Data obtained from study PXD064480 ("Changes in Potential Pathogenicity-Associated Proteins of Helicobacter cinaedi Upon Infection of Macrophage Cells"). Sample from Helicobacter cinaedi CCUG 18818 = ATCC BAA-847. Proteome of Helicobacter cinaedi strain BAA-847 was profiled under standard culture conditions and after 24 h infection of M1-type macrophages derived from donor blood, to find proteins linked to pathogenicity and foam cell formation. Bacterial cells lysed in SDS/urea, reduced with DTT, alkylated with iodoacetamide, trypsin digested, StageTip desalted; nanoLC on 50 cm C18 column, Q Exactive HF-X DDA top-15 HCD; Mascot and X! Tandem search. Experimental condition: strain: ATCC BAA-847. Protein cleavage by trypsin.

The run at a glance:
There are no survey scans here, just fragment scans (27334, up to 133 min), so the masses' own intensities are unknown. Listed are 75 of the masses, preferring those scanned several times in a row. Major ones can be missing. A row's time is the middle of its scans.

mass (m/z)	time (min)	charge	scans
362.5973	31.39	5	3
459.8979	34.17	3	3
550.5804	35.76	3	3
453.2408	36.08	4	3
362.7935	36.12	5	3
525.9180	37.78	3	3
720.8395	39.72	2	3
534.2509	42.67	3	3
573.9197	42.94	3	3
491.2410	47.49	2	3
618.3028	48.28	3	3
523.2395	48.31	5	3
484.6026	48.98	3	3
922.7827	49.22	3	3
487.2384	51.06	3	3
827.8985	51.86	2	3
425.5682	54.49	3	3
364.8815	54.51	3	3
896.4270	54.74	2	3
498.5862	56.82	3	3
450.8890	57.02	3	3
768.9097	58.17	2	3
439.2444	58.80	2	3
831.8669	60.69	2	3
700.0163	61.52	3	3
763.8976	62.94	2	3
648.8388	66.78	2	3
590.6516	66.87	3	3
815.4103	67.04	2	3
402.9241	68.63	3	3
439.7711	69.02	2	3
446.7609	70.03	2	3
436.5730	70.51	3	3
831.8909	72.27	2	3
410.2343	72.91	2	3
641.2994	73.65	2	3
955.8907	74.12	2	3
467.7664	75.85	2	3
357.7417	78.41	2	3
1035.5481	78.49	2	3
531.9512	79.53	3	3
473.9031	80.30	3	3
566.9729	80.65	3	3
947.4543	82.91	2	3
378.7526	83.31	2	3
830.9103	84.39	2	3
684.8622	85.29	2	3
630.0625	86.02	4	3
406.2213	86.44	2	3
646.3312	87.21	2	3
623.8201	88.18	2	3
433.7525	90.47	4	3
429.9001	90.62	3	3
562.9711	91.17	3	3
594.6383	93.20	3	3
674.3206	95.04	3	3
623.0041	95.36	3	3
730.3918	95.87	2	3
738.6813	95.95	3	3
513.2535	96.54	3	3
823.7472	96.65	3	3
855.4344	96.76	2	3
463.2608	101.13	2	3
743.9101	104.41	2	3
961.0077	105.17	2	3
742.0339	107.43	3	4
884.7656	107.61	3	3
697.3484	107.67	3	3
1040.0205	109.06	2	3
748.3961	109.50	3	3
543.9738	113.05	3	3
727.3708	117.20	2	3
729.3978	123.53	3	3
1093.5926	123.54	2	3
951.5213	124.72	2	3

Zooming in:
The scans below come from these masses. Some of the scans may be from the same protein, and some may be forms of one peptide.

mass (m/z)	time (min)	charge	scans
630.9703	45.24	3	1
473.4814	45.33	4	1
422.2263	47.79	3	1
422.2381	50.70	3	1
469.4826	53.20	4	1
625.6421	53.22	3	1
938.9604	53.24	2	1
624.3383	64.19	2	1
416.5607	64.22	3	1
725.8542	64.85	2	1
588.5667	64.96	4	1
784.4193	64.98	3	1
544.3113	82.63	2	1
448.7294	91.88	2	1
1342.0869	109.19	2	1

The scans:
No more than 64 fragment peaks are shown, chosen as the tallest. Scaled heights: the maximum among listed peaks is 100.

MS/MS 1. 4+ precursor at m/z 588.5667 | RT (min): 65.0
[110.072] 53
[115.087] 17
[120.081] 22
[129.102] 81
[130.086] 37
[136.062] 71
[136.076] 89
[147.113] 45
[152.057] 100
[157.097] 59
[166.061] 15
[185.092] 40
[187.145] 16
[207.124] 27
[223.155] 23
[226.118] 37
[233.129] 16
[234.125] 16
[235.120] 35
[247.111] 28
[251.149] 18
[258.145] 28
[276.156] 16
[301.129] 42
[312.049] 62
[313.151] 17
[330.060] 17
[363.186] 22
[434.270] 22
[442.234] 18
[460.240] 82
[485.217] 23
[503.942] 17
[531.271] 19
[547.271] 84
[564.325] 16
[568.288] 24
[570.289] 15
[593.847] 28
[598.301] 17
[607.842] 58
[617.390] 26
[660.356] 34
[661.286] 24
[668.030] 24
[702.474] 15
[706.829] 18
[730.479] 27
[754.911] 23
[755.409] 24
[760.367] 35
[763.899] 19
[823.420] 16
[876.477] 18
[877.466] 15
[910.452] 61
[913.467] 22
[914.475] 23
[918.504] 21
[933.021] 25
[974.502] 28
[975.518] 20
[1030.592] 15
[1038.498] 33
Matches:
  SPYHIIIRPHPQSYISPSEK picked at isotope +2 99%
Source protein: CDP-glycerol:poly(Glycerophosphate) glycerophosphotransferase (HCBAA847_0905, A0AAI8QGX6)
Identified fragments: [(110.072, "imm. H"), (129.102, "y1-H2O+"), (130.086, "y1-NH3+"), (136.076, "imm. Y"), (147.113, "y1+"), (157.097, "a2+"), (185.092, "b2+"), (207.124, "internal-PH-CO"), (223.155, "internal-HI-CO"), (226.118, "internal-PQ"), (235.120, "internal-PH"), (251.149, "internal-HI"), (258.145, "y2-H2O+"), (276.156, "y2+"), (301.129, "internal-YH"), (313.151, "internal-PQS"), (363.186, "y3+"), (442.234, "y4-H2O+"), (460.240, "y4+"), (485.217, "b4+"), (547.271, "y5+"), (568.288, "y10++"), (598.301, "b5+"), (607.842, "b10++"), (660.356, "y6+"), (668.030, "y17+++"), (754.911, "b13-H2O++"), (755.409, "b13-NH3++"), (823.420, "y7+"), (876.477, "y15++"), (910.452, "y8+"), (933.021, "y16++"), (1038.498, "y9+")]

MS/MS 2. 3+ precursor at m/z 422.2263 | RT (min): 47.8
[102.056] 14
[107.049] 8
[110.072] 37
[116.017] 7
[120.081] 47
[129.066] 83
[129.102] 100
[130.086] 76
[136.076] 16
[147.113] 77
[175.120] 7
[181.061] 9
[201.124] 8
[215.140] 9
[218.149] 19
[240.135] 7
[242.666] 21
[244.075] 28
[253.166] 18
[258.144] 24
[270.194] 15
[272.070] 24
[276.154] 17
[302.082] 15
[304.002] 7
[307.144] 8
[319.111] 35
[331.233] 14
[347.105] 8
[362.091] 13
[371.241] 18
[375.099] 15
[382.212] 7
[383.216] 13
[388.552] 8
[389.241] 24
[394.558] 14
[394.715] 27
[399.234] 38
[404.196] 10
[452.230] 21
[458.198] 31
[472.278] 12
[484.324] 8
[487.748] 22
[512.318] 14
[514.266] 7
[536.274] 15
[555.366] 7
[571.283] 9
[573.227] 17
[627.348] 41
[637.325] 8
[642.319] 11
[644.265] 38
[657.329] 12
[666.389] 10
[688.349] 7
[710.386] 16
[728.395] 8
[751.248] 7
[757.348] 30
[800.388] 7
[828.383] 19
Matches:
  LRELDTM(ox)LEK picked at isotope +1 99%
Source protein: CDP-glycerol:poly(Glycerophosphate) glycerophosphotransferase (HCBAA847_0905, A0AAI8QGX6)
Identified fragments: [(102.056, "imm. E"), (129.102, "y1-H2O+"), (130.086, "y1-NH3+"), (147.113, "y1+"), (253.166, "b2-NH3+"), (258.144, "y2-H2O+"), (270.194, "b2+"), (276.154, "y2+"), (371.241, "a3+"), (382.212, "b3-NH3+"), (389.241, "y3+"), (399.234, "b3+"), (472.278, "y4-CH4SO+"), (484.324, "a4+"), (512.318, "b4+"), (514.266, "internal-RELD"), (536.274, "y4+"), (627.348, "b5+"), (637.325, "y5+"), (688.349, "y6-CH4SO+"), (710.386, "b6-H2O+"), (728.395, "b6+")]

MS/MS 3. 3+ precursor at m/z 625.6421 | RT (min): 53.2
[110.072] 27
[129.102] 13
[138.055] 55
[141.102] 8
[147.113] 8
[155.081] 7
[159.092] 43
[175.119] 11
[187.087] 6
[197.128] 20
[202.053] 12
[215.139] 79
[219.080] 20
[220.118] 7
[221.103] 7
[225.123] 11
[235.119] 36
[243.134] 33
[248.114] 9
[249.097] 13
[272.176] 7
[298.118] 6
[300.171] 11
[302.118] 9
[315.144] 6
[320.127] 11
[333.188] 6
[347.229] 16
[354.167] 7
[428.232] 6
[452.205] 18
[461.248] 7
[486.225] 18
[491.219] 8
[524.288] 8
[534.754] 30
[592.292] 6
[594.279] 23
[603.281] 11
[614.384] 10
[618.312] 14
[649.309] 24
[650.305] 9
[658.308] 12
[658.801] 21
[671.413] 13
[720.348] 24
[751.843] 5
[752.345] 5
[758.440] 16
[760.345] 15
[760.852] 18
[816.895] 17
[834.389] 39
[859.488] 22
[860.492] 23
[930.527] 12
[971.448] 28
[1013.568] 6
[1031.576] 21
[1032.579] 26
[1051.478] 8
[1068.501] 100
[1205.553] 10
Matches:
  ELLWQHPHNAGMQSAR 99%
Source protein: CDP-glycerol:poly(Glycerophosphate) glycerophosphotransferase (HCBAA847_0905, A0AAI8QGX6)
Identified fragments: [(110.072, "imm. H"), (159.092, "imm. W"), (175.119, "y1+"), (215.139, "a2+"), (225.123, "b2-H2O+"), (235.119, "internal-HP"), (243.134, "b2+"), (272.176, "internal-LW-CO"), (300.171, "internal-LW"), (315.144, "internal-WQ"), (333.188, "y3+"), (428.232, "internal-LWQ"), (452.205, "internal-WQH"), (461.248, "y4+"), (486.225, "y9++"), (524.288, "b4-H2O+"), (534.754, "y10++"), (592.292, "y5+"), (594.279, "y11-H2O++"), (603.281, "y11++"), (649.309, "y6+"), (658.308, "y12-H2O++"), (658.801, "y12-NH3++"), (720.348, "y7+"), (751.843, "y13-NH3++"), (752.345, "y13-NH3++ isotope"), (760.345, "y13++"), (760.852, "y13++ isotope"), (816.895, "y14++"), (834.389, "y8+"), (971.448, "y9+"), (1051.478, "y10-NH3+"), (1068.501, "y10+"), (1205.553, "y11+")]
Likely co-fragmented peptide: AM(ox)TATSGPGISLK (2+), giving y1+ 147.113, b2+ 219.080, b3+ 320.127, y3+ 347.229, y6+ 614.384, y7+ 671.413, y8+ 758.440, y9+ 859.488, y10+ 930.527, y11+ 1031.576

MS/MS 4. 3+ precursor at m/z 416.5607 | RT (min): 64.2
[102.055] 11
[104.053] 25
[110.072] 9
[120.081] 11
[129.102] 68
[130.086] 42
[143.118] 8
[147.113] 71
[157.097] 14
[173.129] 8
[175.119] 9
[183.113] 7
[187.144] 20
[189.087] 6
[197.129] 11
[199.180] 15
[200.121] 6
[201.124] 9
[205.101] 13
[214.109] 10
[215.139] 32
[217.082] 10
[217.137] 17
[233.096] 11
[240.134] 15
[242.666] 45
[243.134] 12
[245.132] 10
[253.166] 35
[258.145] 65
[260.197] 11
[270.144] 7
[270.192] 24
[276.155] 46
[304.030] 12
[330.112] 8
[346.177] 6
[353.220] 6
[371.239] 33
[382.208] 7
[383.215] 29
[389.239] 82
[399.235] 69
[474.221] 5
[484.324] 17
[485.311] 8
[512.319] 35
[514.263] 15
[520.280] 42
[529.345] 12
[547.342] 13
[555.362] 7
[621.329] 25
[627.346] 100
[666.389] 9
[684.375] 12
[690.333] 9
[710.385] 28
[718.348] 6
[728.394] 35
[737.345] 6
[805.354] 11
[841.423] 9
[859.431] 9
Matches:
  LRELDTMLEK 99%
Source protein: CDP-glycerol:poly(Glycerophosphate) glycerophosphotransferase (HCBAA847_0905, A0AAI8QGX6)
Identified fragments: [(102.055, "imm. E"), (104.053, "imm. M"), (129.102, "y1-H2O+"), (130.086, "y1-NH3+"), (147.113, "y1+"), (189.087, "internal-DT-CO"), (200.121, "b3++"), (205.101, "internal-TM-CO"), (215.139, "internal-EL-CO"), (217.082, "internal-DT"), (217.137, "internal-ML-CO"), (233.096, "internal-TM"), (243.134, "internal-EL"), (245.132, "internal-ML"), (253.166, "b2-NH3+"), (258.145, "y2-H2O+"), (270.192, "b2+"), (276.155, "y2+"), (346.177, "internal-TML"), (371.239, "a3+"), (382.208, "b3-NH3+"), (389.239, "y3+"), (399.235, "b3+"), (484.324, "a4+"), (512.319, "b4+"), (514.263, "internal-RELD"), (520.280, "y4+"), (621.329, "y5+"), (627.346, "b5+"), (710.385, "b6-H2O+"), (718.348, "y6-H2O+"), (728.394, "b6+"), (841.423, "b7-H2O+"), (859.431, "b7+")]

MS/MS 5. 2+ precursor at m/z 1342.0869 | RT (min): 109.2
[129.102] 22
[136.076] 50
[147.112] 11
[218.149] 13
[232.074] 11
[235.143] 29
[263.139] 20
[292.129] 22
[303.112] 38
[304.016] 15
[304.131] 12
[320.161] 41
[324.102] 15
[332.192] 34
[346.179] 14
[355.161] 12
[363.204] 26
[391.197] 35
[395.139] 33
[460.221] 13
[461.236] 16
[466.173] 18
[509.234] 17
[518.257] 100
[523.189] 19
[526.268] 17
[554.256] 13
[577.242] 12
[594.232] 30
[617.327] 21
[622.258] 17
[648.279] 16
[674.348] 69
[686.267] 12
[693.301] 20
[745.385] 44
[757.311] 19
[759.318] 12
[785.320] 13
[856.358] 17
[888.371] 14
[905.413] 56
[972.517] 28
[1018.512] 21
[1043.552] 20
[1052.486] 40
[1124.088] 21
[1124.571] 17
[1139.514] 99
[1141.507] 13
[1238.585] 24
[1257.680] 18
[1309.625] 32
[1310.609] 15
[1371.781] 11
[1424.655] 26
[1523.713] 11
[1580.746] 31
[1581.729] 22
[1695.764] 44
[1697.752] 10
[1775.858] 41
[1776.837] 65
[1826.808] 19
Matches: unknown

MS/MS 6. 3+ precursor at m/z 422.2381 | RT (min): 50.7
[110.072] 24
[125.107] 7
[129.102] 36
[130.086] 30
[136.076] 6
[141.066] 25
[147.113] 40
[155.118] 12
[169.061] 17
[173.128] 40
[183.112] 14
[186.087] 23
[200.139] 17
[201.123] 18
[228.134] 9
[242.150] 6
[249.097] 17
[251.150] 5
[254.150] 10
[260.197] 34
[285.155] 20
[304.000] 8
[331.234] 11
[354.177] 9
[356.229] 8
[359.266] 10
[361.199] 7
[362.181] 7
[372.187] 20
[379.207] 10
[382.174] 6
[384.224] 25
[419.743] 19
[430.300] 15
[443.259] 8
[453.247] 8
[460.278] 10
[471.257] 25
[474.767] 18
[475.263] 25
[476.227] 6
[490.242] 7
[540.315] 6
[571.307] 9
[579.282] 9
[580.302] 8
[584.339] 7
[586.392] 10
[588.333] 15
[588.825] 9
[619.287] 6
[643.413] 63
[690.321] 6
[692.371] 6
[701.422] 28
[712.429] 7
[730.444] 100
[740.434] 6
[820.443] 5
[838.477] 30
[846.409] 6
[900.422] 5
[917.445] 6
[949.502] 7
Matches:
  ANIQHLQEALK 99%
Source protein: CDP-glycerol:poly(Glycerophosphate) glycerophosphotransferase (HCBAA847_0905, A0AAI8QGX6)
Identified fragments: [(110.072, "imm. H"), (129.102, "y1-H2O+"), (130.086, "y1-NH3+"), (147.113, "y1+"), (169.061, "b2-NH3+"), (186.087, "b2+"), (260.197, "y2+"), (331.234, "y3+"), (379.207, "internal-IQH"), (419.743, "y7++"), (460.278, "y4+"), (474.767, "y8-H2O++"), (475.263, "y8-NH3++"), (540.315, "y9++"), (571.307, "y5-NH3+"), (588.333, "y5+"), (588.825, "y10-NH3++"), (701.422, "y6+"), (838.477, "y7+"), (917.445, "b8-NH3+"), (949.502, "y8-NH3+")]

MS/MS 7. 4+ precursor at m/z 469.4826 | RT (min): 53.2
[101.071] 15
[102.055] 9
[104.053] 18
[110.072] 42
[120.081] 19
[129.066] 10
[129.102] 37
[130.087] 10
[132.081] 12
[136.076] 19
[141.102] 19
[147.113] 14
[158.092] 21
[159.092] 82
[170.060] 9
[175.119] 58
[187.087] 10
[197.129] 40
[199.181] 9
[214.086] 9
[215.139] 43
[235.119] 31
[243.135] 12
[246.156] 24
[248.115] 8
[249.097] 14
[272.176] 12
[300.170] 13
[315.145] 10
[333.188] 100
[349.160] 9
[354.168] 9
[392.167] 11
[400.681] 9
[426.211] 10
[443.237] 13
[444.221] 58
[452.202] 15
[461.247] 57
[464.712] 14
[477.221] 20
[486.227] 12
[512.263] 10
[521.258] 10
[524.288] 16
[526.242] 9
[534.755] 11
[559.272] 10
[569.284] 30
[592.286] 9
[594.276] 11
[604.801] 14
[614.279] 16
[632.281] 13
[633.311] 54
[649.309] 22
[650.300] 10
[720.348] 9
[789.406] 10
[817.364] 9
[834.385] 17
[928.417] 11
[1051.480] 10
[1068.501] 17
Same neutral mass as scan 3, in a different charge state and at about the same time. The peaks in common include that scan's y4+, y5+, y6+, y7+, y8+, y9++, y10+ and y10++.
Matches:
  ELLWQHPHNAGMQSAR 99%
Source protein: CDP-glycerol:poly(Glycerophosphate) glycerophosphotransferase (HCBAA847_0905, A0AAI8QGX6)
Identified fragments: [(101.071, "imm. Q"), (102.055, "a1+"), (104.053, "imm. M"), (110.072, "imm. H"), (129.066, "internal-AG"), (158.092, "y1-NH3+"), (159.092, "imm. W"), (175.119, "y1+"), (215.139, "a2+"), (235.119, "internal-HP"), (243.135, "b2+"), (246.156, "y2+"), (272.176, "internal-LW-CO"), (300.170, "internal-LW"), (315.145, "internal-WQ"), (333.188, "y3+"), (349.160, "internal-PHN"), (443.237, "y4-H2O+"), (444.221, "y4-NH3+"), (452.202, "internal-WQH"), (461.247, "y4+"), (477.221, "y9-H2O++"), (486.227, "y9++"), (512.263, "b8-H2O++"), (524.288, "b4-H2O+"), (526.242, "y10-NH3++"), (534.755, "y10++"), (569.284, "b9-H2O++"), (592.286, "y5+"), (594.276, "y11-H2O++"), (604.801, "b10-H2O++"), (632.281, "y6-NH3+"), (633.311, "b11-H2O++"), (649.309, "y6+"), (720.348, "y7+"), (789.406, "b6-H2O+"), (817.364, "y8-NH3+"), (834.385, "y8+"), (1051.480, "y10-NH3+"), (1068.501, "y10+")]

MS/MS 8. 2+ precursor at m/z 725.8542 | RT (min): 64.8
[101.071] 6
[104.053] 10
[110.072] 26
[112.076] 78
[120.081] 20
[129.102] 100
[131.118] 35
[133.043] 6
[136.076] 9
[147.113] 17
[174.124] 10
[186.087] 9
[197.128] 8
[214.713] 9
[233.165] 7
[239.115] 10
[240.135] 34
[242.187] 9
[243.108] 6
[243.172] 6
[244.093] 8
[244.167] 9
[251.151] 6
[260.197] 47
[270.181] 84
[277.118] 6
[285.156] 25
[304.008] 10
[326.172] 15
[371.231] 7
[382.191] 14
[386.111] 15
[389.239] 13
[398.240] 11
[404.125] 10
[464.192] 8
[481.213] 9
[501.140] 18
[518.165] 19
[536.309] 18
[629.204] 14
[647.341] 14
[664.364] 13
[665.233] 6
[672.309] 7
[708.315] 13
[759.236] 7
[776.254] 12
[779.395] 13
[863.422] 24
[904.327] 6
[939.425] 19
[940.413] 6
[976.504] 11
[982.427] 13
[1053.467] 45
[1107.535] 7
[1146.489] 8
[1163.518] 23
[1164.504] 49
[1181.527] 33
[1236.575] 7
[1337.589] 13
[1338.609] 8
Matches: no reliable match

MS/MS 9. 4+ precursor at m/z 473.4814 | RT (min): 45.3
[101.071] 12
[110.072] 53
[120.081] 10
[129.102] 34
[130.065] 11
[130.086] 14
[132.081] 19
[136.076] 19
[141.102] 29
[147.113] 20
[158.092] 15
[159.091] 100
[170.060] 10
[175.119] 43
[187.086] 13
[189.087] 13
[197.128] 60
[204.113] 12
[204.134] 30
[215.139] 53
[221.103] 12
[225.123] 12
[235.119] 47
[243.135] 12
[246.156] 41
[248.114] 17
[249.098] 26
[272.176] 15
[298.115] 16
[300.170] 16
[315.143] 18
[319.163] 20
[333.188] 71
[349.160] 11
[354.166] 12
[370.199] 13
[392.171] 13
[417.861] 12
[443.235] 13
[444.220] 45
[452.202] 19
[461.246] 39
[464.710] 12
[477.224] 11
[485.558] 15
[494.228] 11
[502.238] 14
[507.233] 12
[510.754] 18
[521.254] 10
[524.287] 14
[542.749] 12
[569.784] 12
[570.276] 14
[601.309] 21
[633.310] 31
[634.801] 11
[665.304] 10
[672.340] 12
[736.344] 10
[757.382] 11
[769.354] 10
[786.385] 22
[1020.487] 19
Against scan 3, this peptide measures about 15.99 Da heavier. Recurring here: that scan's b2+, y1+, y3+ and y4+. Shifted by that mass, divided by the ion's charge: scan 3's y6+ to 665.304, y7+ to 736.344, y9++ to 494.228, y10++ to 542.749.
Matches:
  ELLWQHPHNAGM(ox)QSAR 99%
Source protein: CDP-glycerol:poly(Glycerophosphate) glycerophosphotransferase (HCBAA847_0905, A0AAI8QGX6)
Identified fragments: [(101.071, "imm. Q"), (110.072, "imm. H"), (158.092, "y1-NH3+"), (159.091, "imm. W"), (175.119, "y1+"), (215.139, "a2+"), (225.123, "b2-H2O+"), (235.119, "internal-HP"), (243.135, "b2+"), (246.156, "y2+"), (272.176, "internal-LW-CO"), (300.170, "internal-LW"), (315.143, "internal-WQ"), (333.188, "y3+"), (349.160, "internal-PHN"), (443.235, "y4-H2O+"), (444.220, "y4-NH3+"), (452.202, "internal-WQH"), (461.246, "y4+"), (494.228, "y9++"), (510.754, "y10-CH4SO++"), (524.287, "b4-H2O+"), (542.749, "y10++"), (601.309, "y6-CH4SO+"), (633.310, "b11-H2O++"), (665.304, "y6+"), (672.340, "y7-CH4SO+"), (736.344, "y7+"), (786.385, "y8-CH4SO+")]

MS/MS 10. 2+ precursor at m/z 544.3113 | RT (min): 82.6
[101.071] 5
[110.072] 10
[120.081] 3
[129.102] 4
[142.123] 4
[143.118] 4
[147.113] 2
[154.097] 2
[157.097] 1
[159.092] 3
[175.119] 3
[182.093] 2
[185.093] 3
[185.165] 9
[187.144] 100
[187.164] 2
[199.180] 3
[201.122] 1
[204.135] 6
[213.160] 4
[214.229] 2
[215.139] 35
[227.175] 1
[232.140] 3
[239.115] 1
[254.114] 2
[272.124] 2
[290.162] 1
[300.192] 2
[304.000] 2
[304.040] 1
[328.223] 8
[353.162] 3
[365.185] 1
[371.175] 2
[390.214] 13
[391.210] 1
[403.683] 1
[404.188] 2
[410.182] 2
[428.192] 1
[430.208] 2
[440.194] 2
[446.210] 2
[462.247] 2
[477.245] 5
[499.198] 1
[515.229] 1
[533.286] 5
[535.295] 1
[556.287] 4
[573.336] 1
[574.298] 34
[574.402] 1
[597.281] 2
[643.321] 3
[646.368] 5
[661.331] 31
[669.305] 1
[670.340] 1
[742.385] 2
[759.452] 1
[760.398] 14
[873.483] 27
Matches:
  TILVSPSWGK 99%
Source protein: CDP-glycerol:poly(Glycerophosphate) glycerophosphotransferase (HCBAA847_0905, A0AAI8QGX6)
Identified fragments: [(129.102, "y1-H2O+"), (147.113, "y1+"), (157.097, "internal-SP-CO"), (159.092, "imm. W"), (185.093, "internal-SP"), (185.165, "internal-LV-CO"), (187.144, "a2+"), (199.180, "internal-IL-CO"), (204.135, "y2+"), (213.160, "internal-LV"), (215.139, "b2+"), (227.175, "internal-IL"), (254.114, "internal-SPS-H2O"), (272.124, "internal-SPS"), (300.192, "internal-LVS"), (328.223, "b3+"), (390.214, "y3+"), (428.192, "internal-PSWG"), (477.245, "y4+"), (556.287, "y5-H2O+"), (574.298, "y5+"), (643.321, "y6-H2O+"), (661.331, "y6+"), (742.385, "y7-H2O+"), (760.398, "y7+"), (873.483, "y8+")]

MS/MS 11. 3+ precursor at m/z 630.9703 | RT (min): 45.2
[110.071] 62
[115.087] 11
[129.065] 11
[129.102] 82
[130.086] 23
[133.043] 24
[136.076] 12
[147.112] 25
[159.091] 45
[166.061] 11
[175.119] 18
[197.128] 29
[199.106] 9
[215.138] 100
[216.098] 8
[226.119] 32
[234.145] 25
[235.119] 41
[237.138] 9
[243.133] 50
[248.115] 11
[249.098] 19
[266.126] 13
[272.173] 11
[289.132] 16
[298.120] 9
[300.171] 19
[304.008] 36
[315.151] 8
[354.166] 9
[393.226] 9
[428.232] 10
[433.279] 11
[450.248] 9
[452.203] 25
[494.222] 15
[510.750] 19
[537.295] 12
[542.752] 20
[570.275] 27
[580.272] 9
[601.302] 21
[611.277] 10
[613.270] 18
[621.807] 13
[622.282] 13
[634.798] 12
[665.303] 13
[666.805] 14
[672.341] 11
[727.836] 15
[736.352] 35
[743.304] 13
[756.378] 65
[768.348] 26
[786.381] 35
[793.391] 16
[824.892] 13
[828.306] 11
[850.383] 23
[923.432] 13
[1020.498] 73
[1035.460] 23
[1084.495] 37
The same neutral mass as scan 9, at another charge and at about the same time. Shared peaks include scan 9's b2+, y1+, y6+, y9++ and y10++.
Matches:
  ELLWQHPHNAGM(ox)QSAR 99%
Source protein: CDP-glycerol:poly(Glycerophosphate) glycerophosphotransferase (HCBAA847_0905, A0AAI8QGX6)
Identified fragments: [(110.071, "imm. H"), (159.091, "imm. W"), (175.119, "y1+"), (215.138, "a2+"), (243.133, "b2+"), (428.232, "internal-LWQ"), (452.203, "internal-WQH"), (494.222, "y9++"), (510.750, "y10-CH4SO++"), (542.752, "y10++"), (601.302, "y6-CH4SO+"), (611.277, "y11++"), (665.303, "y6+"), (672.341, "y7-CH4SO+"), (736.352, "y13-CH4SO++"), (768.348, "y13++"), (786.381, "y8-CH4SO+"), (824.892, "y14++"), (850.383, "y8+"), (1020.498, "y10-CH4SO+"), (1084.495, "y10+")]

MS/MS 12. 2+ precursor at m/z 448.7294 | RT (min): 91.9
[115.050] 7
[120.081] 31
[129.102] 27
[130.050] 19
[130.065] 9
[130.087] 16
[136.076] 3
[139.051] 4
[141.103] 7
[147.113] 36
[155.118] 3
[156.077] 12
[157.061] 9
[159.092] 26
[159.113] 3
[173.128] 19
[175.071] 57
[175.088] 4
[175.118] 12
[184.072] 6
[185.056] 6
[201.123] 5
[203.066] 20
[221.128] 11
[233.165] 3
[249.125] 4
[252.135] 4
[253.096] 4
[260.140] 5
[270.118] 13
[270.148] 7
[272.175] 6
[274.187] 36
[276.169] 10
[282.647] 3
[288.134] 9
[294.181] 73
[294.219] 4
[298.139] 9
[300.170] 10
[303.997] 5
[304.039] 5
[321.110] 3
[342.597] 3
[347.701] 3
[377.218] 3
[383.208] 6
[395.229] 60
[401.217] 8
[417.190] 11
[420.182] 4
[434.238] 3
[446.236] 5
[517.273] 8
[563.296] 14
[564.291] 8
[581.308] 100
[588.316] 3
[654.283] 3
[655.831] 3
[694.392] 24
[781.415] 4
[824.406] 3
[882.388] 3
Matches:
  DSIWTFK 99%
Source protein: CDP-glycerol:poly(Glycerophosphate) glycerophosphotransferase (HCBAA847_0905, A0AAI8QGX6)
Identified fragments: [(120.081, "imm. F"), (129.102, "y1-H2O+"), (130.087, "y1-NH3+"), (147.113, "y1+"), (159.092, "imm. W"), (173.128, "internal-SI-CO"), (175.071, "a2+"), (185.056, "b2-H2O+"), (201.123, "internal-SI"), (203.066, "b2+"), (221.128, "internal-TF-CO"), (249.125, "internal-TF"), (260.140, "internal-WT-CO"), (272.175, "internal-IW-CO"), (276.169, "y2-H2O+"), (282.647, "y4-NH3++"), (288.134, "internal-WT"), (294.181, "y2+"), (298.139, "b3-H2O+"), (300.170, "internal-IW"), (347.701, "y5++"), (377.218, "y3-H2O+"), (383.208, "internal-IWT-H2O"), (395.229, "y3+"), (401.217, "internal-IWT"), (563.296, "y4-H2O+"), (581.308, "y4+"), (694.392, "y5+")]

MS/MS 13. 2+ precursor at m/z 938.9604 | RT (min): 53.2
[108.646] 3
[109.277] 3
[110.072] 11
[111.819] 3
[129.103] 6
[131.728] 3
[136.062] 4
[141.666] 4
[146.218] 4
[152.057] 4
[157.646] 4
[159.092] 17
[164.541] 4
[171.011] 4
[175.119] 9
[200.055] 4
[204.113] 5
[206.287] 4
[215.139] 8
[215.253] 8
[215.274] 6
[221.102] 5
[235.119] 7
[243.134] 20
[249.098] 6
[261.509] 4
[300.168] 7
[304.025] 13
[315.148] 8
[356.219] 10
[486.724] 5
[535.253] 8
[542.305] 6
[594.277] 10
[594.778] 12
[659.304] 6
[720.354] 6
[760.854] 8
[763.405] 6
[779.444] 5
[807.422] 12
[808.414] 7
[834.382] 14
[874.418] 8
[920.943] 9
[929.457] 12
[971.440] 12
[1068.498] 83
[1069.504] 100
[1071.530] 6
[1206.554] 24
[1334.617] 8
Matches:
  ELLWQHPHNAGMQSAR picked at isotope +2 85%
  ELLWQHPHN(deam)AGMQSAR picked at isotope +1 10%
Source protein: CDP-glycerol:poly(Glycerophosphate) glycerophosphotransferase (HCBAA847_0905, A0AAI8QGX6)
Identified fragments (first sequence): [(110.072, "imm. H"), (159.092, "imm. W"), (175.119, "y1+"), (215.139, "a2+"), (235.119, "internal-HP"), (243.134, "b2+"), (315.148, "internal-WQ"), (356.219, "b3+"), (542.305, "b4+"), (594.277, "y11-H2O++"), (594.778, "y11-NH3++"), (720.354, "y7+"), (807.422, "b6+"), (834.382, "y8+"), (929.457, "parent-NH3++"), (971.440, "y9+"), (1068.498, "y10+"), (1069.504, "y10+ isotope")]

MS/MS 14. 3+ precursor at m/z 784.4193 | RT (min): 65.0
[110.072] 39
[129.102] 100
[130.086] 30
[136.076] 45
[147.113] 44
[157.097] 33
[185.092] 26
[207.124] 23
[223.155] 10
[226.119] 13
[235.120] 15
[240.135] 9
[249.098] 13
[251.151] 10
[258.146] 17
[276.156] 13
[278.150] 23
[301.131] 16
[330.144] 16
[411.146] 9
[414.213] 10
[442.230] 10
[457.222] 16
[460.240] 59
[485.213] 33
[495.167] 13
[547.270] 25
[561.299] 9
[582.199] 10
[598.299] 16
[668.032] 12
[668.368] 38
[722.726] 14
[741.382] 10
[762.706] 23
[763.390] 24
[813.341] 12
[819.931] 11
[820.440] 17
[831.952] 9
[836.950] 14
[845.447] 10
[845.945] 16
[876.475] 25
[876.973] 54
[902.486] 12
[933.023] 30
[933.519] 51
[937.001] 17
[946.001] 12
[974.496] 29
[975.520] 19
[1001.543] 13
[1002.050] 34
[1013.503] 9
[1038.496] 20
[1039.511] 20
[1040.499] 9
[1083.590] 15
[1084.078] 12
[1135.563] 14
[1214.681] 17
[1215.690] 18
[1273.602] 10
Matches:
  SPYHIIIRPHPQSYISPSEK picked at isotope +2 99%
Source protein: CDP-glycerol:poly(Glycerophosphate) glycerophosphotransferase (HCBAA847_0905, A0AAI8QGX6)
Identified fragments: [(110.072, "imm. H"), (129.102, "y1-H2O+"), (130.086, "y1-NH3+"), (136.076, "imm. Y"), (147.113, "y1+"), (157.097, "a2+"), (185.092, "b2+"), (207.124, "internal-PH-CO"), (223.155, "internal-HI-CO"), (226.119, "internal-PQ"), (235.120, "internal-PH"), (251.151, "internal-HI"), (258.146, "y2-H2O+"), (276.156, "y2+"), (301.131, "internal-YH"), (330.144, "b3-H2O+"), (414.213, "internal-YHI"), (442.230, "y4-H2O+"), (457.222, "a4+"), (460.240, "y4+"), (485.213, "b4+"), (547.270, "y5+"), (598.299, "b5+"), (668.032, "y17+++"), (668.368, "y17+++ isotope"), (763.390, "y13++"), (819.931, "y14++"), (820.440, "y14++ isotope"), (845.447, "b14++"), (845.945, "b14++ isotope"), (876.475, "y15++"), (876.973, "y15++ isotope"), (933.023, "y16++"), (933.519, "y16++ isotope"), (937.001, "b16-NH3++"), (1001.543, "y17++"), (1002.050, "y17++ isotope"), (1135.563, "y10+"), (1214.681, "b10+"), (1215.690, "b10+ isotope")]

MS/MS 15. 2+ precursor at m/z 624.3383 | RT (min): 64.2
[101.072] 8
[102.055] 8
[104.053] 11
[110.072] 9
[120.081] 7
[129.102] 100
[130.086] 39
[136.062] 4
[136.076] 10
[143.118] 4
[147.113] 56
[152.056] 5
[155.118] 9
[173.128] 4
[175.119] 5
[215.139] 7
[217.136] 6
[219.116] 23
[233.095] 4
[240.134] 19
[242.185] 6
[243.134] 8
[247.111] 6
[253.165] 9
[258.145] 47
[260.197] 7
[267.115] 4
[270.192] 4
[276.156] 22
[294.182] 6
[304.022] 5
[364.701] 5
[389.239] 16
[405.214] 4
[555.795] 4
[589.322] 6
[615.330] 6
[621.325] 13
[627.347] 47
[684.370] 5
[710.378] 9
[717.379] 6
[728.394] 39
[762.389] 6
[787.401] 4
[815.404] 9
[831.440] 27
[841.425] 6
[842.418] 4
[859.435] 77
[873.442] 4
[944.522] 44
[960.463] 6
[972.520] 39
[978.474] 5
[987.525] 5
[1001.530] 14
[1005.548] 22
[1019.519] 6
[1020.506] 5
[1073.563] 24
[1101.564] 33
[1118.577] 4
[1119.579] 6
The same neutral mass as scan 4, at another charge and at about the same time. The peaks in common include scan 4's b2+, b5+, b6+, b7+, y1+, y2+, y3+ and y5+.
Matches:
  LRELDTMLEK 99%
Source protein: CDP-glycerol:poly(Glycerophosphate) glycerophosphotransferase (HCBAA847_0905, A0AAI8QGX6)
Identified fragments: [(102.055, "imm. E"), (104.053, "imm. M"), (129.102, "y1-H2O+"), (130.086, "y1-NH3+"), (147.113, "y1+"), (215.139, "internal-EL-CO"), (233.095, "internal-TM"), (243.134, "internal-EL"), (253.165, "b2-NH3+"), (258.145, "y2-H2O+"), (270.192, "b2+"), (276.156, "y2+"), (364.701, "b6++"), (389.239, "y3+"), (615.330, "parent-H2O++"), (621.325, "y5+"), (627.347, "b5+"), (710.378, "b6-H2O+"), (728.394, "b6+"), (831.440, "a7+"), (841.425, "b7-H2O+"), (859.435, "b7+"), (944.522, "a8+"), (960.463, "y8-H2O+"), (972.520, "b8+"), (978.474, "y8+"), (1073.563, "a9+"), (1101.564, "b9+")]

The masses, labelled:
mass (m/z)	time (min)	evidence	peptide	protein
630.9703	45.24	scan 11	ELLWQHPHNAGM(ox)QSAR	CDP-glycerol:poly(Glycerophosphate) glycerophosphotransferase (A0AAI8QGX6)
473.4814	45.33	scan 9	ELLWQHPHNAGM(ox)QSAR	CDP-glycerol:poly(Glycerophosphate) glycerophosphotransferase (A0AAI8QGX6)
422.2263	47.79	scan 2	LRELDTM(ox)LEK picked at isotope +1	CDP-glycerol:poly(Glycerophosphate) glycerophosphotransferase (A0AAI8QGX6)
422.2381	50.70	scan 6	ANIQHLQEALK	CDP-glycerol:poly(Glycerophosphate) glycerophosphotransferase (A0AAI8QGX6)
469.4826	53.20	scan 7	ELLWQHPHNAGMQSAR	CDP-glycerol:poly(Glycerophosphate) glycerophosphotransferase (A0AAI8QGX6)
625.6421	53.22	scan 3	ELLWQHPHNAGMQSAR	CDP-glycerol:poly(Glycerophosphate) glycerophosphotransferase (A0AAI8QGX6)
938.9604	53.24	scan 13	ELLWQHPHNAGMQSAR picked at isotope +2	CDP-glycerol:poly(Glycerophosphate) glycerophosphotransferase (A0AAI8QGX6)
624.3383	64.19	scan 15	LRELDTMLEK	CDP-glycerol:poly(Glycerophosphate) glycerophosphotransferase (A0AAI8QGX6)
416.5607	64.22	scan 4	LRELDTMLEK	CDP-glycerol:poly(Glycerophosphate) glycerophosphotransferase (A0AAI8QGX6)
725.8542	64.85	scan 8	no label	-
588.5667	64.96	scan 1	SPYHIIIRPHPQSYISPSEK picked at isotope +2	CDP-glycerol:poly(Glycerophosphate) glycerophosphotransferase (A0AAI8QGX6)
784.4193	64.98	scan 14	SPYHIIIRPHPQSYISPSEK picked at isotope +2	CDP-glycerol:poly(Glycerophosphate) glycerophosphotransferase (A0AAI8QGX6)
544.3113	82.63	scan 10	TILVSPSWGK	CDP-glycerol:poly(Glycerophosphate) glycerophosphotransferase (A0AAI8QGX6)
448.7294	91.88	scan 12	DSIWTFK	CDP-glycerol:poly(Glycerophosphate) glycerophosphotransferase (A0AAI8QGX6)
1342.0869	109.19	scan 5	no label	-

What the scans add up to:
- Scans 1, 2, 3, 4, 6, 7, 9, 10, 11, 12, 13, 14 and 15: 6 peptides of CDP-glycerol:poly(Glycerophosphate) glycerophosphotransferase (HCBAA847_0905, A0AAI8QGX6). These scans cover residues 139-148, 166-196, 258-264, 325-340 and 364-373 of its 381 residues.